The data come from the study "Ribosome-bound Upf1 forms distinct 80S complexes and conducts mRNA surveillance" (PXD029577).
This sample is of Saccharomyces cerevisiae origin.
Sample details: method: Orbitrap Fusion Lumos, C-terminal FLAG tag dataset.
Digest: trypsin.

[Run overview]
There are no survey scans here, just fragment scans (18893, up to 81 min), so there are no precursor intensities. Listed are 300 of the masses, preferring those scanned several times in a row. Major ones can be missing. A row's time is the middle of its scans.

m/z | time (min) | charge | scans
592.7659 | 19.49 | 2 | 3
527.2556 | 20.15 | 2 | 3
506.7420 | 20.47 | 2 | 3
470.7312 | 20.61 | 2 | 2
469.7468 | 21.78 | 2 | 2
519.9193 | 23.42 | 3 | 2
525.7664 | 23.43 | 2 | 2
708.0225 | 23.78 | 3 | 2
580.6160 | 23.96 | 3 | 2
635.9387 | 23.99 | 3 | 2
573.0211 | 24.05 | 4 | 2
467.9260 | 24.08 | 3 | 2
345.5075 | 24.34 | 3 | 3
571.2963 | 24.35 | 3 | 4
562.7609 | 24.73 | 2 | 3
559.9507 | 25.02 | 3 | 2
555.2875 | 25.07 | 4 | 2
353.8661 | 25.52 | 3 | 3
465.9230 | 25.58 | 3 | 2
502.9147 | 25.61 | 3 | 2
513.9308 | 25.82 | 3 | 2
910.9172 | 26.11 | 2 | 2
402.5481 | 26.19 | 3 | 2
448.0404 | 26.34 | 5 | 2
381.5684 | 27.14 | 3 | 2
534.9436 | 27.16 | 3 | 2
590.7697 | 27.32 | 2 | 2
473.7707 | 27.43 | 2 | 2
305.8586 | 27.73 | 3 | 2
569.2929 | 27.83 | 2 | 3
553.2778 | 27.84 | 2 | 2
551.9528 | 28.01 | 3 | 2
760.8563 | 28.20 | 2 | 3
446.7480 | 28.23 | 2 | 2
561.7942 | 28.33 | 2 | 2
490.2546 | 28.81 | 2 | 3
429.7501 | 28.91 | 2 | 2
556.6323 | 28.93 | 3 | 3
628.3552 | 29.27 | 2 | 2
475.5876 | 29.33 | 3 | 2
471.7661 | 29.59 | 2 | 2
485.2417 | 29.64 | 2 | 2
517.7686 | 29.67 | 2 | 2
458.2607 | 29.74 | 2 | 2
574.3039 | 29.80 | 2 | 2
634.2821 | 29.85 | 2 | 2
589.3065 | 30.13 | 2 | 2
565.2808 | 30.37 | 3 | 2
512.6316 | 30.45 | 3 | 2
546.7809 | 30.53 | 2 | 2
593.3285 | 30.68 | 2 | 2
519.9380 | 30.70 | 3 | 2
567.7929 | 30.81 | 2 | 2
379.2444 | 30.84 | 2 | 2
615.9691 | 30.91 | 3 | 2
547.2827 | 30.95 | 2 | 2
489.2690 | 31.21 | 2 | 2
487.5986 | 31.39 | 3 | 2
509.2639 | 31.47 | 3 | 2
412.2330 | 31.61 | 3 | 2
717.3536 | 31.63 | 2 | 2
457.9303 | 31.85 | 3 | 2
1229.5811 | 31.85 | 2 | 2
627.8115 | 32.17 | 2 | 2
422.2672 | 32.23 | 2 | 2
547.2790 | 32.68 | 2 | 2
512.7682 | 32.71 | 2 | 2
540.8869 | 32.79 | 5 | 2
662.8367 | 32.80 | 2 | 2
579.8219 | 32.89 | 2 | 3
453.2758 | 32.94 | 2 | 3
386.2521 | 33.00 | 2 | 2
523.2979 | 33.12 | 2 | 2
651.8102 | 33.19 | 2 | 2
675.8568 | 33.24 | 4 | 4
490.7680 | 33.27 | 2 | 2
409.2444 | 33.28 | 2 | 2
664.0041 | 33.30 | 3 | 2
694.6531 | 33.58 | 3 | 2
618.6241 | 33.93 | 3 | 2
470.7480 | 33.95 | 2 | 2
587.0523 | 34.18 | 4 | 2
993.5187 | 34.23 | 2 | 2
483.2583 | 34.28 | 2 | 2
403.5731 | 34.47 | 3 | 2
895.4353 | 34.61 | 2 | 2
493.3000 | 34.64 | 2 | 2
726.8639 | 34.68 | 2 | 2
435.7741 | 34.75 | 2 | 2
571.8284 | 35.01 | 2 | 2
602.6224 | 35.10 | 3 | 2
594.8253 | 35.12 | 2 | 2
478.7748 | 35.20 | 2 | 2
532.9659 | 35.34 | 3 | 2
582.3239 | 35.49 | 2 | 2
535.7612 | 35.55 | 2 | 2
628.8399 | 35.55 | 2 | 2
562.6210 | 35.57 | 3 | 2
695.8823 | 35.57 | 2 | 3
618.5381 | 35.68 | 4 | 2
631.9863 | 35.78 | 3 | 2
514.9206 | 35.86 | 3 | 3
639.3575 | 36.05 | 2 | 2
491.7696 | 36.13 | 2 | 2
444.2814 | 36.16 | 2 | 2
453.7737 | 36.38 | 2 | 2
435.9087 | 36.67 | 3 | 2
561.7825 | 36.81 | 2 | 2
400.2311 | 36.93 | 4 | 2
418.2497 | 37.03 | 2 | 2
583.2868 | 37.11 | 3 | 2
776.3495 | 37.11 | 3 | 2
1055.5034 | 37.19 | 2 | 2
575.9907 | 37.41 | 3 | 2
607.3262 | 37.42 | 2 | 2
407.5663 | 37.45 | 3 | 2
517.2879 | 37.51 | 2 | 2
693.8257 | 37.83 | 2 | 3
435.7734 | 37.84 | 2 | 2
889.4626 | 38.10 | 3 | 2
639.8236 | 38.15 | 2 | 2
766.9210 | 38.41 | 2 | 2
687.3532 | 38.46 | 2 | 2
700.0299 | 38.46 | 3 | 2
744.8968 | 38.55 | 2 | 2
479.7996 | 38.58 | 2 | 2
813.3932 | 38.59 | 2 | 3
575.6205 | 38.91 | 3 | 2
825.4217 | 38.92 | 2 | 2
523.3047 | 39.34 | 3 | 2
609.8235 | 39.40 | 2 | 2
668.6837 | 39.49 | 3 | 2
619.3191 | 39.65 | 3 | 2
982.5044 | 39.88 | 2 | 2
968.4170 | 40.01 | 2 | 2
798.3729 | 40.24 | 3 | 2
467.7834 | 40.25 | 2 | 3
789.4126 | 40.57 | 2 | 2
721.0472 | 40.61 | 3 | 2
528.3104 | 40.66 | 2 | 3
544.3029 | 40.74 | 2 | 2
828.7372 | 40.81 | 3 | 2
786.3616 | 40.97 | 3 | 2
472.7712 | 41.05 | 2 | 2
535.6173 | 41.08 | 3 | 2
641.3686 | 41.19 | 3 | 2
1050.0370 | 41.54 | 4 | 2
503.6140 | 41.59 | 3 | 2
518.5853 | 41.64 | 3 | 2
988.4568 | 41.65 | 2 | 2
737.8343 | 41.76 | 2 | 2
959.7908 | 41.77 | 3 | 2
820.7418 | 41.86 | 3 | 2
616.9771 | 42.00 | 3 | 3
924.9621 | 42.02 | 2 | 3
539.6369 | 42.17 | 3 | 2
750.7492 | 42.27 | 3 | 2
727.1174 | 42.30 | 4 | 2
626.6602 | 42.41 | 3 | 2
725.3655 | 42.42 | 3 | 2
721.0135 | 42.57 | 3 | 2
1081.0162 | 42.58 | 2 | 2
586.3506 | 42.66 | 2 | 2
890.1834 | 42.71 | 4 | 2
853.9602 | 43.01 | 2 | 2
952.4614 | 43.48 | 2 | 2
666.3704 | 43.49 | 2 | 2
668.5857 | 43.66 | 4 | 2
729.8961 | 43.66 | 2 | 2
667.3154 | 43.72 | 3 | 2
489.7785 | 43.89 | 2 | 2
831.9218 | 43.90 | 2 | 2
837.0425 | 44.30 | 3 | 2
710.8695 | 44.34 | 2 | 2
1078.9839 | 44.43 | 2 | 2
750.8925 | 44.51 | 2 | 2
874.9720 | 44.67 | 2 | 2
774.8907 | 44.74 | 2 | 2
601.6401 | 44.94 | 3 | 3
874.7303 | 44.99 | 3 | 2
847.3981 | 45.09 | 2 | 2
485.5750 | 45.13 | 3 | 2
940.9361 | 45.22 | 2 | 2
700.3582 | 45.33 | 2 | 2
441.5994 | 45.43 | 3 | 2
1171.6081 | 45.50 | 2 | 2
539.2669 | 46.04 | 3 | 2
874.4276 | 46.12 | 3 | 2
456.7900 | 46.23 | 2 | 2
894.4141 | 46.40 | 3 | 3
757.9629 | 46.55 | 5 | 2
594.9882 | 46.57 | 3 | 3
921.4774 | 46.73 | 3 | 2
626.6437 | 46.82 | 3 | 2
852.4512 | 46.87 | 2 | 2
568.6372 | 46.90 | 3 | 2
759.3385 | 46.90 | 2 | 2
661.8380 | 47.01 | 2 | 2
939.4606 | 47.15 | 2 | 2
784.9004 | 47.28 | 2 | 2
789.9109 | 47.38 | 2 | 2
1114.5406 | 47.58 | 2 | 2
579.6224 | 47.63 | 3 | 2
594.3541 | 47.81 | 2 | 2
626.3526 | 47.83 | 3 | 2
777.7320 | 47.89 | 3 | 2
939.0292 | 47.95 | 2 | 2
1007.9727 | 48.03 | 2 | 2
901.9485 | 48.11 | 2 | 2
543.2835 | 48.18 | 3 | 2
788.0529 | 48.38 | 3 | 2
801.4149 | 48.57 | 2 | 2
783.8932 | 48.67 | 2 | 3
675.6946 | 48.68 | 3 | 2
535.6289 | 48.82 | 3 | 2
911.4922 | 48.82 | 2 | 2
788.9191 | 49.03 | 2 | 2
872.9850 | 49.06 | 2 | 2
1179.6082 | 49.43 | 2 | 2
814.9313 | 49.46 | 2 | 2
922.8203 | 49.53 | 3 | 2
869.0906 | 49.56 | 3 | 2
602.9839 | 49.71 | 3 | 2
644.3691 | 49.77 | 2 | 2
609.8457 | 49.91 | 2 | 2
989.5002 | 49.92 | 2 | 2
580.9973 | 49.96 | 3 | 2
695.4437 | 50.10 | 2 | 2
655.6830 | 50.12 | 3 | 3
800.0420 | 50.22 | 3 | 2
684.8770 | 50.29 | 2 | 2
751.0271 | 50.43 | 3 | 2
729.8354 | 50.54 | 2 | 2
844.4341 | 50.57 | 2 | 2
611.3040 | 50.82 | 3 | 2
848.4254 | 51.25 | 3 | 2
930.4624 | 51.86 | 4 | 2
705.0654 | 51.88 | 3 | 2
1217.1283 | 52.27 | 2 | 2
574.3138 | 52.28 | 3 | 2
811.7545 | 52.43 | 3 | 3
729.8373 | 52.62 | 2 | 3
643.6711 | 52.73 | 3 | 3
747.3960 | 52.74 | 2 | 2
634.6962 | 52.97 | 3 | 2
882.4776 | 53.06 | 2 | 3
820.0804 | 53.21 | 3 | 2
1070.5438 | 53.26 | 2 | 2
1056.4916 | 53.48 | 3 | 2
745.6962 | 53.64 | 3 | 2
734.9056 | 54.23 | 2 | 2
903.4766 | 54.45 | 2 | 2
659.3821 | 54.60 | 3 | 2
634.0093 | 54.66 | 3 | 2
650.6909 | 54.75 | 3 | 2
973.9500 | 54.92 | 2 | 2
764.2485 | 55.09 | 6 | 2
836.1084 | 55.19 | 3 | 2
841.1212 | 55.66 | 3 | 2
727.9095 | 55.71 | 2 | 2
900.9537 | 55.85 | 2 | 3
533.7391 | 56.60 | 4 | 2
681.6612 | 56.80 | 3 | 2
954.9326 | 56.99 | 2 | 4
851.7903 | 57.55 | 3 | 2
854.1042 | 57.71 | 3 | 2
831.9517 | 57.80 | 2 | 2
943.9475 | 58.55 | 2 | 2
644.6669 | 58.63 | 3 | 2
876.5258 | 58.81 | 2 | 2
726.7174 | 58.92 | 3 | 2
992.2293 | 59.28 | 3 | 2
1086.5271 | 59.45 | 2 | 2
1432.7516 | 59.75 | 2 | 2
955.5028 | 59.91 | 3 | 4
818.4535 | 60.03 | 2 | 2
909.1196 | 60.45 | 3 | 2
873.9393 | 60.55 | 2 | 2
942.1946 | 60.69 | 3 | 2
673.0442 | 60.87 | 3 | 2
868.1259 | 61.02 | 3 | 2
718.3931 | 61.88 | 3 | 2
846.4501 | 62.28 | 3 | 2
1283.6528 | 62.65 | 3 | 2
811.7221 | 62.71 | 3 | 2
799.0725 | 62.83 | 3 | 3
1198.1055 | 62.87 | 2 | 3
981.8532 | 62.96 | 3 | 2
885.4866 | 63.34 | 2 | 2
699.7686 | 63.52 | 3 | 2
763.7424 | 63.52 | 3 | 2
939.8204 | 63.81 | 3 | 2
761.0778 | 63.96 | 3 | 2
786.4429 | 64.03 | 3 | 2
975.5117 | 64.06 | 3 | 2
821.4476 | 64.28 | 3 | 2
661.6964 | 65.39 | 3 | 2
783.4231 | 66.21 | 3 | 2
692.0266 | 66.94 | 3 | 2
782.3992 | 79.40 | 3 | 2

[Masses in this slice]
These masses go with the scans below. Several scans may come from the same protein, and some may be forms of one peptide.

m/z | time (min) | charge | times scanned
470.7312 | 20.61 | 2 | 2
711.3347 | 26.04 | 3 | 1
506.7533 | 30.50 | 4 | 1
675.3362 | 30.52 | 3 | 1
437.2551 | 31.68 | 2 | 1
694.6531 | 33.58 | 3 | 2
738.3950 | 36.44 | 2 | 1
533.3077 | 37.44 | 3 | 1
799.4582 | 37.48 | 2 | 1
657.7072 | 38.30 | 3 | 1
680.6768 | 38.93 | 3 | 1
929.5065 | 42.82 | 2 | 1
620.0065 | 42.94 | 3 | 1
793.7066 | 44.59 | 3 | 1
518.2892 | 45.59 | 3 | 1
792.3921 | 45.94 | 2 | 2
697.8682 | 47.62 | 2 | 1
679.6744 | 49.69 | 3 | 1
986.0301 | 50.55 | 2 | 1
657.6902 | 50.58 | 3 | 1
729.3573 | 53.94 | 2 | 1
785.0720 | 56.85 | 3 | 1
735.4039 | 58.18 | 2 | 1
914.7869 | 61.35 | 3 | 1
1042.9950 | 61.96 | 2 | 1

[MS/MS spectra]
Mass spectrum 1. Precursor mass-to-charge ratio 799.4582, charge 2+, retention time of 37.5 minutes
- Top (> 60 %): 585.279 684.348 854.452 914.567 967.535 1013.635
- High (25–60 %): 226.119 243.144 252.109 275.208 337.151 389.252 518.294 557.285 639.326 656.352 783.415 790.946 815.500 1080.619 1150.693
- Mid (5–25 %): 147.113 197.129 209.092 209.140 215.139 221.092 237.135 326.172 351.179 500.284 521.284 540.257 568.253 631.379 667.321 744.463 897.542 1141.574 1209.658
Rank 1: YGLNHVVALIENKK, probability 0.99
Peak identities: y1 +K at 147.113, y2 +K at 275.208, y3 +N at 389.252, y4 +E at 518.294, y5 +I at 631.379, y6 +L at 744.463, y7 +A at 815.500, y8 +V at 914.567, y9 +V at 1013.635, y10 +H at 1150.693, b2 +YG at 221.092, b5 +LNH at 585.279, b6 +V at 684.348, b7 +V at 783.415, b8 +A at 854.452, b9 +L at 967.535, b10 +I at 1080.619, b11 +E at 1209.658, y4-18 at 500.284, y8-17 at 897.542, b5-17 at 568.253, b6-17 at 667.321, a5 at 557.285, a6 at 656.352, p-17^2 at 790.946, int. HV-28 at 209.140, int. HV at 237.135, int. NK at 243.144, int. NH at 252.109, int. NHV at 351.179

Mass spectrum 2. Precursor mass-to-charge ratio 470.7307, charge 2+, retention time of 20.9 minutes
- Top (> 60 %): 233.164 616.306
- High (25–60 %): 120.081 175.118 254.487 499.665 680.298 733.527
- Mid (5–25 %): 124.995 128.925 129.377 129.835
Rank 1: FLM[Oxidation]ASNNK, probability 0.60
Peak identities: b6 at 680.298, y6-64 at 616.306, a2 at 233.164, immonium F at 120.081

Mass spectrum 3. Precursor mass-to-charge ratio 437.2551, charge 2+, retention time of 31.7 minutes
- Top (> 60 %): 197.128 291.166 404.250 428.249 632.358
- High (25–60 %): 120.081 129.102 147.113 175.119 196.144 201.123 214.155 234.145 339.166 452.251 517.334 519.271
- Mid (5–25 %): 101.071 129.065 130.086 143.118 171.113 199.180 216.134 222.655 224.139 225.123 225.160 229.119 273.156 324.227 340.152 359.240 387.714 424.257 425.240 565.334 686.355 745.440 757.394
Rank 1: QLDILGSK, probability 0.99
Peak identities: y1 +K at 147.113, y2 +S at 234.145, y3 +G at 291.166, y4 +L at 404.250, y5 +I at 517.334, y6 +D at 632.358, y7 +L at 745.440, y1-18 at 129.102, y1-17 at 130.086, y2-18 at 216.134, y3-18 at 273.156, b2-18 at 224.139, b2-17 at 225.123, b3-18 at 339.166, b3-17 at 340.152, b4-18 at 452.251, b5-18 at 565.334, a1 at 101.071, a2 at 214.155, p-18^2 at 428.249, int. LG-28 at 143.118, int. LG at 171.113, int. LD-28 at 201.123, int. LD at 229.119

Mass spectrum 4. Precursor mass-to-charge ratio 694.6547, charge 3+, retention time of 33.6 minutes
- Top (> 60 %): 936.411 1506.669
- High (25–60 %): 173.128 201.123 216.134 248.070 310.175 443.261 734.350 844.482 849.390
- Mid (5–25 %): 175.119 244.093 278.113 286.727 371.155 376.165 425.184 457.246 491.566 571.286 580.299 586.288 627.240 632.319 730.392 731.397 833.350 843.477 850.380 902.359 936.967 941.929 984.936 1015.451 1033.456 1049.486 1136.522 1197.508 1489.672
Rank 1: ISC[Carbamidomethyl]SKPTGDSLSDYNFYK, probability 0.99
Peak identities: y2 +YK at 310.175, y3 +F at 457.246, y4 +N at 571.286, y5 +Y at 734.350, y6 +D at 849.390, y6^2 at 425.184, y7 +S at 936.411, y8 +L at 1049.486, y9 +S at 1136.522, y13 at 1506.669, y17^2 at 984.936, b2 +IS at 201.123, b10 at 1033.456, b10-18 at 1015.451, a2 at 173.128, int. SK at 216.134, int. SC[Carbamidomethyl] at 248.070, int. YN at 278.113, int. PTGD at 371.155, int. C[Carbamidomethyl]SK at 376.165

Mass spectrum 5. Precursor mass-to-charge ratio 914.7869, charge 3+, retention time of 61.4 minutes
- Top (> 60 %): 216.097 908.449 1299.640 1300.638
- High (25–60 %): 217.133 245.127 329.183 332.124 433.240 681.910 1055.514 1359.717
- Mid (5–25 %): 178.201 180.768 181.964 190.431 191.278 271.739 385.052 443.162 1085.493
Rank 1: SQIVDLLNVMDSQPFFPNTYTNAK, probability 0.90
Peak identities: y4 at 433.240, y8 at 908.449, y9 +F at 1055.514, y11 +PF at 1299.640, b2 +SQ at 216.097, b3 +I at 329.183, int. PF-28 at 217.133, int. PF at 245.127, y11+i at 1300.638

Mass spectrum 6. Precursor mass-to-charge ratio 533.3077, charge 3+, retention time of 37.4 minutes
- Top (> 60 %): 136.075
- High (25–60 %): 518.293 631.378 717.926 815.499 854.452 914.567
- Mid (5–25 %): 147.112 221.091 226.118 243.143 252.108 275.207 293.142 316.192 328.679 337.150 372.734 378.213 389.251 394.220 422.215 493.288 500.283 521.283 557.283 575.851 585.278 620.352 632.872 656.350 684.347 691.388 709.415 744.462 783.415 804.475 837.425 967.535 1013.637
Same neutral mass as scan 1, at another charge and at about the same time. The peaks in common include scan 1's y2, y3, y4, y5, y6, y7, y8 and y9.
Rank 1: YGLNHVVALIENKK, probability 0.99
Peak identities: y1 +K at 147.112, y2 +K at 275.207, y3 +N at 389.251, y4 +E at 518.293, y5 +I at 631.378, y5^2 at 316.192, y6 +L at 744.462, y6^2 at 372.734, y7 +A at 815.499, y8 +V at 914.567, y9 +V at 1013.637, y10^2 +H at 575.851, y11^2 +N at 632.872, y13^2 +GL at 717.926, b2 +YG at 221.091, b5 +LNH at 585.278, b5^2 at 293.142, b6 +V at 684.347, b7 +V at 783.415, b8 +A at 854.452, b9 +L at 967.535, y4-18 at 500.283, y13-17^2 at 709.415, b8-17 at 837.425, a5 at 557.283, a6 at 656.350, int. NK at 243.143, int. NH at 252.108, int. GLNH at 422.215, immonium Y at 136.075

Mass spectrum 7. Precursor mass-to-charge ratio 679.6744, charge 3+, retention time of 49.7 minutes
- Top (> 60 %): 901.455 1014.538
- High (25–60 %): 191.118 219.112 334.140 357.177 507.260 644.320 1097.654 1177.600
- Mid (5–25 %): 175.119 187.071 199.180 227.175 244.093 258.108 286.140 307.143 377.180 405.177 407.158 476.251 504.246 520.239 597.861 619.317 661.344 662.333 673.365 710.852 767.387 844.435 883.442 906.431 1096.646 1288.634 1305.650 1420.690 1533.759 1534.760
Rank 1: FADAVLDQYIGSIHSLC[Carbamidomethyl]K, probability 0.99
Peak identities: y2 +C[Carbamidomethyl]K at 307.143, y4 +SL at 507.260, y5 +H at 644.320, y7 +SI at 844.435, y8 +G at 901.455, y9 +I at 1014.538, y10 +Y at 1177.600, y11 +Q at 1305.650, y12 +D at 1420.690, y12^2 at 710.852, y13 +L at 1533.759, y13^2 at 767.387, b2 +FA at 219.112, b3 +D at 334.140, b4 +A at 405.177, b5 +V at 504.246, y8-18 at 883.442, y11-17 at 1288.634, a2 at 191.118, a4 at 377.180, a5 at 476.251, int. AD at 187.071, int. DQ at 244.093, int. ADA at 258.108, int. DAV at 286.140, int. LDQ at 357.177, int. DQY at 407.158, int. LDQY at 520.239, y13+i at 1534.760

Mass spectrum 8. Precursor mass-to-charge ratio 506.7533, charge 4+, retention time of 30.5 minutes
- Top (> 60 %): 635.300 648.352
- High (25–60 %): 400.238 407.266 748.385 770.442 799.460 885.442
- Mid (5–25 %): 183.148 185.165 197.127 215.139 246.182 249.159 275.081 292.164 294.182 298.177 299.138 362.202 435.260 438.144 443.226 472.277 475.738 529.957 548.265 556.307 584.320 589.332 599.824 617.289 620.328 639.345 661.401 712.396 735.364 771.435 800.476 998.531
Rank 1: NC[Carbamidomethyl]YYKPSILHLSGEGSAK, probability 0.99
Peak identities: y4 at 362.202, y6 +GE at 548.265, y7 +S at 635.300, y8 +L at 748.385, y9 +H at 885.442, y9^2 at 443.226, y10 +L at 998.531, y11^2 +I at 556.307, y12^2 +S at 599.824, y13^2 +P at 648.352, y14^2 +K at 712.396, b2 +NC[Carbamidomethyl] at 275.081, b3 +Y at 438.144, y7-18 at 617.289, y13-18^2 at 639.345, int. YK at 292.164, int. PSI at 298.177, int. PSILHL at 661.401

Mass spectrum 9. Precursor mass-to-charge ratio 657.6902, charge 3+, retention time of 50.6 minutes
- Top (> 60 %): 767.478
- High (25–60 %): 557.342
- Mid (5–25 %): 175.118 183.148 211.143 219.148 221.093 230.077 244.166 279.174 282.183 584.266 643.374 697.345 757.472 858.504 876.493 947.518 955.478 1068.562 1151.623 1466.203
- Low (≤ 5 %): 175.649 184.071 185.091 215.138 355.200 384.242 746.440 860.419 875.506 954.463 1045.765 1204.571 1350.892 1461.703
Rank 1: NDPSGILYSSGIPLPIATR, probability 0.90
Peak identities: y1 +R at 175.118, y5 at 557.342, y5^2 at 279.174, y7 +PL at 767.478, y7^2 at 384.242, b2 +ND at 230.077, b6 at 584.266, b7 +L at 697.345, b8 +Y at 860.419, b12 at 1204.571, int. IP-28 at 183.148, int. PS at 185.091, int. IP at 211.143, int. PIA at 282.183, int. PSGI at 355.200

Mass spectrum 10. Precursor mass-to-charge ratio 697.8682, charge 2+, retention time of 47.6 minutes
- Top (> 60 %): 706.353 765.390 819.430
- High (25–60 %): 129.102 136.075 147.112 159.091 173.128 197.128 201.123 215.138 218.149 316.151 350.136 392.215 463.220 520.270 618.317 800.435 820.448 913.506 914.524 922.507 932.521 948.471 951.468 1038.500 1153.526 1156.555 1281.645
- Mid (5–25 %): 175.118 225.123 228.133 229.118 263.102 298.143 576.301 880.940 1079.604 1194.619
Rank 1: LSDFLIWQASSK, probability 0.99
Peak identities: y1 +K at 147.112, y4 +ASS at 392.215, y5 +Q at 520.270, y6 +W at 706.353, y7 +I at 819.430, y8 +L at 932.521, y9 +F at 1079.604, y10 +D at 1194.619, y11 +S at 1281.645, b2 +LS at 201.123, b3 +D at 316.151, b4 +F at 463.220, b5 +L at 576.301, y1-18 at 129.102, y8-18 at 914.524, b3-18 at 298.143, a2 at 173.128, int. DF at 263.102, int. SDF at 350.136, immonium W at 159.091

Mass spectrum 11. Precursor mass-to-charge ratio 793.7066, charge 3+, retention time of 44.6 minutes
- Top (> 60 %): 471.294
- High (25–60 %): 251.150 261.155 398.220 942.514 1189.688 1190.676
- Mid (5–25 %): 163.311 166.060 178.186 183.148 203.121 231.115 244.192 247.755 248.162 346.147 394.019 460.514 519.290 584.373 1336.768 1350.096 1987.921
Rank 1: VMDWDSTSADDTIGTAEIPLNK, probability 0.90
Peak identities: y2 +NK at 261.155, y4 +PL at 471.294, y5 +I at 584.373, y9 at 942.514, b2 +VM at 231.115, b3 +D at 346.147, a2 at 203.121

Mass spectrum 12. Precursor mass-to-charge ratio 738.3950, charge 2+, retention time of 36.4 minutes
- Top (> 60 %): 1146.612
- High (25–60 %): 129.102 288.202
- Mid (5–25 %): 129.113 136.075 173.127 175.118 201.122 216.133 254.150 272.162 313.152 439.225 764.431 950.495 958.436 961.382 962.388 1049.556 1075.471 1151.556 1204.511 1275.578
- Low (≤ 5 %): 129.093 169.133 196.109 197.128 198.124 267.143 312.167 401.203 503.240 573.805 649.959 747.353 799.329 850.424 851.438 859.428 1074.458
Rank 1: NSKPVGELTFDLR, probability 0.99
Peak identities: y1 +R at 175.118, y2 +L at 288.202, y6 at 764.431, y8 +GE at 950.495, y9 +V at 1049.556, y10 +P at 1146.612, y10^2 at 573.805, b3-18 at 312.167, b3-17 at 313.152, int. PV-28 at 169.133, int. PV at 197.128, int. SK-18 at 198.124, int. SK at 216.133, int. PVG at 254.150, int. GELT at 401.203, immonium R at 129.113

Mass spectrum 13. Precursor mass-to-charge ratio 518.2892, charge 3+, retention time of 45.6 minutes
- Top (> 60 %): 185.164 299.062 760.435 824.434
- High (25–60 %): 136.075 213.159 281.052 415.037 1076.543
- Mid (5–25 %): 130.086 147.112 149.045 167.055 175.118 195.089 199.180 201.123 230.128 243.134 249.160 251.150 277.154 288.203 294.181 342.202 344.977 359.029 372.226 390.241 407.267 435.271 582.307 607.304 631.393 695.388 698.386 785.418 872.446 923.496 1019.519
Rank 1: ILLHGFSSYQLFK, probability 0.99
Peak identities: y1 +K at 147.112, y2 +F at 294.181, y3 +L at 407.267, y5 +YQ at 698.386, y6 +S at 785.418, y7 +S at 872.446, y8 +F at 1019.519, y9 +G at 1076.543, y10^2 +H at 607.304, y1-17 at 130.086, y2-17 at 277.154, y3-17 at 390.241, a2 at 199.180, immonium Y at 136.075

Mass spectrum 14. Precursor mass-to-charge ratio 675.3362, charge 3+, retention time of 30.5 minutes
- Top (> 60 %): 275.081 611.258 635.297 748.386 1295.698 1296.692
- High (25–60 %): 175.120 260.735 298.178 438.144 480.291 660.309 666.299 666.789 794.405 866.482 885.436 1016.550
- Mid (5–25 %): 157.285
The same neutral mass as scan 8, at another charge and at about the same time. Shared peaks include scan 8's b2, b3, y7, y8 and y9.
Rank 1: NC[Carbamidomethyl]YYKPSILHLSGEGSAK, probability 0.90
Peak identities: y7 at 635.297, y8 +L at 748.386, y9 +H at 885.436, y13 at 1295.698, b2 +NC[Carbamidomethyl] at 275.081, b3 +Y at 438.144, int. PSI at 298.178, y13+i at 1296.692

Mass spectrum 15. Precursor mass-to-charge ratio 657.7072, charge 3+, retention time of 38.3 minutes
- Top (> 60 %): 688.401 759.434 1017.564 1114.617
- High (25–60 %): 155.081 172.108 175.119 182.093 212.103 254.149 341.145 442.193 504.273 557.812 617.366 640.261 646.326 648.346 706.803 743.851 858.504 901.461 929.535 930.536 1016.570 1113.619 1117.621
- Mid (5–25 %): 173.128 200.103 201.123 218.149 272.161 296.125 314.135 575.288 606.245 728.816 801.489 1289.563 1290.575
Rank 1: LGTLVNQKTSAVAALTEVR, probability 0.90
Peak identities: y1 +R at 175.119, y4 +TEV at 504.273, y5 +L at 617.366, y6 +A at 688.401, y7 +A at 759.434, y8 +V at 858.504, y9 +A at 929.535, y10 +S at 1016.570, y11 +T at 1117.621, b3 +LGT at 272.161, b11 at 1113.619, b3-18 at 254.149, y9+i at 930.536

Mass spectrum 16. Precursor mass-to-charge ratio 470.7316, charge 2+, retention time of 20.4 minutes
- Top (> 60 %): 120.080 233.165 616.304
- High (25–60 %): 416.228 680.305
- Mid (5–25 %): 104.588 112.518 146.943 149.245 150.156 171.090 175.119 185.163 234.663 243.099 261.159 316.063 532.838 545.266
Rank 1: FLM[Oxidation]ASNNK, probability 0.90
Peak identities: b2 +FL at 261.159, b6 at 680.305, y6-64 at 616.304, a2 at 233.165, immonium F at 120.080

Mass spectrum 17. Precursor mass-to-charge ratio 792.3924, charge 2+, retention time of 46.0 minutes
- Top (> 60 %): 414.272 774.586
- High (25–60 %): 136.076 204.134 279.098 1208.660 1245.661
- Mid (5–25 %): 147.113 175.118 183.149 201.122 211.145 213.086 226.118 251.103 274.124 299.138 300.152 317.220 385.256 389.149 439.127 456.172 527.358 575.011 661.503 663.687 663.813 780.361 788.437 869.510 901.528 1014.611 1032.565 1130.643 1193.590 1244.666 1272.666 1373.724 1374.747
Rank 1: YDLC[Carbamidomethyl]YDVQLPLGK, probability 0.98
Peak identities: y1 +K at 147.113, y2 +G at 204.134, y3 +L at 317.220, y4 +P at 414.272, y5 +L at 527.358, y8 +DVQ at 869.510, y9 +Y at 1032.565, b2 +YD at 279.098, a2 at 251.103, int. DLC[Carbamidomethyl] at 389.149, int. C[Carbamidomethyl]YD at 439.127, immonium Y at 136.076

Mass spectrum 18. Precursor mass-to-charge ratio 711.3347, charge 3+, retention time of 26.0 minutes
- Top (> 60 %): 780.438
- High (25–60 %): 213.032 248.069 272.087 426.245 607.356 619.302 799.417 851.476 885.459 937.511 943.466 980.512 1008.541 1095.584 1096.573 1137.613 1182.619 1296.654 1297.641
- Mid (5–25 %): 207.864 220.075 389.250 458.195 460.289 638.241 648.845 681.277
Rank 1: SC[Carbamidomethyl]DTASTLNSSASSGVFANKK, probability 0.99
Peak identities: y3 +NKK at 389.250, y4 +A at 460.289, y5 +F at 607.356, y9 at 937.511, y10 +A at 1008.541, y11 +S at 1095.584, y12 +S at 1182.619, y13 +N at 1296.654, y16^2 +STL at 799.417, y18^2 +TA at 885.459, b2 +SC[Carbamidomethyl] at 248.069, a2 at 220.075

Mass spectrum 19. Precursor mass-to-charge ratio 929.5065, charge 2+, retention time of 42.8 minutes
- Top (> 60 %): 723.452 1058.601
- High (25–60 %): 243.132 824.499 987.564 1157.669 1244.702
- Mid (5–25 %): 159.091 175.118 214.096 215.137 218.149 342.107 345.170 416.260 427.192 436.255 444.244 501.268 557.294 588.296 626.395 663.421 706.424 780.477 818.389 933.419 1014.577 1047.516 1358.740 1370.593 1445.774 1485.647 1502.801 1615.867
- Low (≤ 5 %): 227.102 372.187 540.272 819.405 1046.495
Rank 1: LEIGSNSVAYTPPIGAIR, probability 0.99
Peak identities: y1 +R at 175.118, y4 +GAI at 416.260, y6 +PI at 626.395, y7 +P at 723.452, y8 +T at 824.499, y9 +Y at 987.564, y10 +A at 1058.601, y11 +V at 1157.669, y12 +S at 1244.702, y13 +N at 1358.740, y14 +S at 1445.774, y15 +G at 1502.801, y16 +I at 1615.867, b2 +LE at 243.132, y7-17 at 706.424, a2 at 215.137, int. IGSN at 372.187, int. PPIGA at 436.255

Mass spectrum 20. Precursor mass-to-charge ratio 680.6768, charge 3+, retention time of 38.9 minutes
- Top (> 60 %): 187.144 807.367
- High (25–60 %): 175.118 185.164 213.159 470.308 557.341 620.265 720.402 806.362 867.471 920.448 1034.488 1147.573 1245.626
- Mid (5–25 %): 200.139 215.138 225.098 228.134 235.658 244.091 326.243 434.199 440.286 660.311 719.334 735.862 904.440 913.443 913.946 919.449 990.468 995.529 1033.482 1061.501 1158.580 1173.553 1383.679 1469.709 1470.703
Rank 1: TLENISHSYQFYSPVVR, probability 0.99
Peak identities: y1 +R at 175.118, y4 +PVV at 470.308, y4^2 at 235.658, y5 +S at 557.341, y6 +Y at 720.402, y7 +F at 867.471, y8 +Q at 995.529, y9 +Y at 1158.580, y10 +S at 1245.626, y12 +SH at 1469.709, y15^2 +ENI at 913.443, b2 +TL at 215.138, b10 at 1173.553, y15-18^2 at 904.440, a2 at 187.144, int. NI-28 at 200.139, int. SH at 225.098, int. NI at 228.134, int. EN at 244.091, y15^2+i at 913.946, y12+i at 1470.703

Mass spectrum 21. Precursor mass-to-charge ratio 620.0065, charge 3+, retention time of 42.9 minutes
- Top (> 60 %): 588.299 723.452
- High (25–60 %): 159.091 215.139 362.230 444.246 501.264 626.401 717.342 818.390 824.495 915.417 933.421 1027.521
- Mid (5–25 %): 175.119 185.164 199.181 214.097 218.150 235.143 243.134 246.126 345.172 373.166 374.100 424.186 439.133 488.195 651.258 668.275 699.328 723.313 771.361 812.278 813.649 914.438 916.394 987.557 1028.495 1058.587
The same neutral mass as scan 19, in a different charge state and at about the same time. Shared peaks include scan 19's b2, y1, y6, y7, y8, y9 and y10.
Rank 1: LEIGSNSVAYTPPIGAIR, probability 0.90
Peak identities: y1 +R at 175.119, y6 at 626.401, y7 +P at 723.452, y7^2 at 362.230, y8 +T at 824.495, y9 +Y at 987.557, y10 +A at 1058.587, b2 +LE at 243.134, a2 at 215.139

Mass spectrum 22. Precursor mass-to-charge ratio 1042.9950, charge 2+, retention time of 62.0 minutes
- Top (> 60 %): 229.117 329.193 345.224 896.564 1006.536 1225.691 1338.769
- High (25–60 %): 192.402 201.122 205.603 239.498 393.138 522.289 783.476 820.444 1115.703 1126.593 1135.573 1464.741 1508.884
Rank 1: VENDYESLEWLNAFLDK, probability 0.90
Peak identities: y4 at 522.289, y7 +LNA at 820.444, y8 +W at 1006.536, y9 +E at 1135.573, y12 +ESL at 1464.741, b2 +VE at 229.117, a2 at 201.122, int. NDY at 393.138

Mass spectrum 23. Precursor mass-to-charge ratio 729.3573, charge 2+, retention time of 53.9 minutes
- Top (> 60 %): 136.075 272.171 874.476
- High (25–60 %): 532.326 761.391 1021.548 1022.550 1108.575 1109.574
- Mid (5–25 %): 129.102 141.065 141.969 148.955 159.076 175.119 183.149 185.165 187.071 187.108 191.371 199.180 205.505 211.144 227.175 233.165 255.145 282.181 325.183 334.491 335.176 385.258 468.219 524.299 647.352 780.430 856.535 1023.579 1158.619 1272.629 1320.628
Rank 1: GEYSFLNDFIPR, probability 0.99
Peak identities: y1 +R at 175.119, y2 +P at 272.171, y3 +I at 385.258, y4 +F at 532.326, y5 +D at 647.352, y6 +N at 761.391, y7 +L at 874.476, y8 +F at 1021.548, y9 +S at 1108.575, b2 +GE at 187.071, y2-17 at 255.145, a2 at 159.076, int. IP-28 at 183.149, int. IP at 211.144, immonium Y at 136.075, y8+i at 1022.550, y9+i at 1109.574

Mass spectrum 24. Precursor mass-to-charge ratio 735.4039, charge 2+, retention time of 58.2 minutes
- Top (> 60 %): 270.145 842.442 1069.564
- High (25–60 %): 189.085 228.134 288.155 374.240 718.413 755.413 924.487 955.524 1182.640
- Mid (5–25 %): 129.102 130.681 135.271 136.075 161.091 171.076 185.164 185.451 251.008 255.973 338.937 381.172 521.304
Rank 1: TSVLNLSSFFNLK, probability 0.99
Peak identities: y3 +NLK at 374.240, y4 +F at 521.304, y6 +SF at 755.413, y7 +S at 842.442, y8 +L at 955.524, y9 +N at 1069.564, y10 +L at 1182.640, b2 +TS at 189.085, b3 +V at 288.155, y1-18 at 129.102, b2-18 at 171.076, b3-18 at 270.145, a2 at 161.091, int. LN at 228.134

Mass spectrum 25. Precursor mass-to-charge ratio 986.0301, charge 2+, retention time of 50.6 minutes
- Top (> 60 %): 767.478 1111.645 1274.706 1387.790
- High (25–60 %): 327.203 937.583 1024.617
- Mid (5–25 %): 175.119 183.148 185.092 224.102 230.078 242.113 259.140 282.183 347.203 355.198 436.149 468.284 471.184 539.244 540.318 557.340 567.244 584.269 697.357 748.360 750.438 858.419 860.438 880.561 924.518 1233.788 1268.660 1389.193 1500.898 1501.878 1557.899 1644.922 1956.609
Same neutral mass as scan 9, in a different charge state and at about the same time. Shared peaks include that scan's b2, b6, b7, y1, y5 and y7.
Rank 1: NDPSGILYSSGIPLPIATR, probability 0.99
Peak identities: y1 +R at 175.119, y3 +AT at 347.203, y5 +PI at 557.340, y7 +PL at 767.478, y8 +I at 880.561, y9 +G at 937.583, y10 +S at 1024.617, y11 +S at 1111.645, y12 +Y at 1274.706, y13 +L at 1387.790, y15 +GI at 1557.899, y16 +S at 1644.922, b2 +ND at 230.078, b5 +PSG at 471.184, b6 +I at 584.269, b7 +L at 697.357, y2-17 at 259.140, y5-17 at 540.318, b6-17 at 567.244, int. PS at 185.092, int. PSG-18 at 224.102, int. PSG at 242.113, int. PIA at 282.183, int. PSGI at 355.198, int. PSGIL at 468.284

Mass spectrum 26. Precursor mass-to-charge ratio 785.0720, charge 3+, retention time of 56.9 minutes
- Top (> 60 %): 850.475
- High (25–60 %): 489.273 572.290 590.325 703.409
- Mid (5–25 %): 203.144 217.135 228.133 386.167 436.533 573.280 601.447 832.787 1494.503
Rank 1: MLNNVVQDQFSNIFLTNISR, probability 0.90
Peak identities: y4 at 489.273, y5 +T at 590.325, y6 +L at 703.409, y7 +F at 850.475, b5 at 572.290, a2 at 217.135, int. LN at 228.133

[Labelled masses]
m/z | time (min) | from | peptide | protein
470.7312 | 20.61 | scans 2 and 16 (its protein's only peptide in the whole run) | FLM[Oxidation]ASNNK | SAE2 (rests on one peptide)
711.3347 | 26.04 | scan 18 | SC[Carbamidomethyl]DTASTLNSSASSGVFANKK | ARG5,6
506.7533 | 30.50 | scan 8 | NC[Carbamidomethyl]YYKPSILHLSGEGSAK | TCB1
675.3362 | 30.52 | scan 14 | NC[Carbamidomethyl]YYKPSILHLSGEGSAK | TCB1
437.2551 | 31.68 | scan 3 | QLDILGSK | PUF4
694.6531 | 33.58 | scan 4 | ISC[Carbamidomethyl]SKPTGDSLSDYNFYK | UTP22
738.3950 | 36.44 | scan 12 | NSKPVGELTFDLR | TCB1 (or a close relative)
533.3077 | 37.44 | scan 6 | YGLNHVVALIENKK | RPL8A
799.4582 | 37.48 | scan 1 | YGLNHVVALIENKK | RPL8A
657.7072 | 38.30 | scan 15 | LGTLVNQKTSAVAALTEVR | RPL8A (or a close relative)
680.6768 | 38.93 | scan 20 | TLENISHSYQFYSPVVR | UTP22
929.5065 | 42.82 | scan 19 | LEIGSNSVAYTPPIGAIR | TCB1
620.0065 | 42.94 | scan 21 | LEIGSNSVAYTPPIGAIR | TCB1
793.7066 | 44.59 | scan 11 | VMDWDSTSADDTIGTAEIPLNK | TCB1
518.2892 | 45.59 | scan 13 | ILLHGFSSYQLFK | UTP22
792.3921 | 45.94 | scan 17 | YDLC[Carbamidomethyl]YDVQLPLGK | UTP22
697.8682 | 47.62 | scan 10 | LSDFLIWQASSK | RER2
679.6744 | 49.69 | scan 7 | FADAVLDQYIGSIHSLC[Carbamidomethyl]K | PUF4
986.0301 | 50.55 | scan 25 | NDPSGILYSSGIPLPIATR | UTP22
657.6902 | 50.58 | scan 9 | NDPSGILYSSGIPLPIATR | UTP22
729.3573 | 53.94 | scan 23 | GEYSFLNDFIPR | VID22
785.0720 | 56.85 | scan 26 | MLNNVVQDQFSNIFLTNISR | UTP22
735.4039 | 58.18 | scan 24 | TSVLNLSSFFNLK | UTP22
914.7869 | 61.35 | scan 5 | SQIVDLLNVMDSQPFFPNTYTNAK | VID22
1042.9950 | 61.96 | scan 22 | VENDYESLEWLNAFLDK | TCB1

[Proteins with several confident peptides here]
- Scans 1, 6 and 15: 2 peptides of Large ribosomal subunit protein eL8A (RPL8A, P17076). These scans cover residues 134-147 and 186-204 of its 256 residues. 1 of the peptides could also come from a close relative.
- Scans 3 and 7: 2 peptides of Pumilio homology domain family member 4 (PUF4, P25339). These scans cover residues 556-573 and 584-591 of its 888 residues.
- Scans 4, 9, 13, 17, 20, 24, 25 and 26: 7 peptides of U3 small nucleolar RNA-associated protein 22 (UTP22, P53254). These scans cover residues 270-287, 411-423, 498-517, 523-535, 719-731, 898-914 and 1045-1063 of its 1237 residues.
- Scans 5 and 23: 2 peptides of Vacuolar import and degradation protein 22 (VID22, Q05934). These scans cover residues 356-379 and 851-862 of its 901 residues.
- Scans 8, 11, 12, 14, 19, 21 and 22: 5 peptides of Tricalbin-1 (TCB1, Q12466). These scans cover residues 169-185, 493-505, 644-661, 950-967 and 1062-1083 of its 1186 residues. 1 of the peptides could also come from a close relative.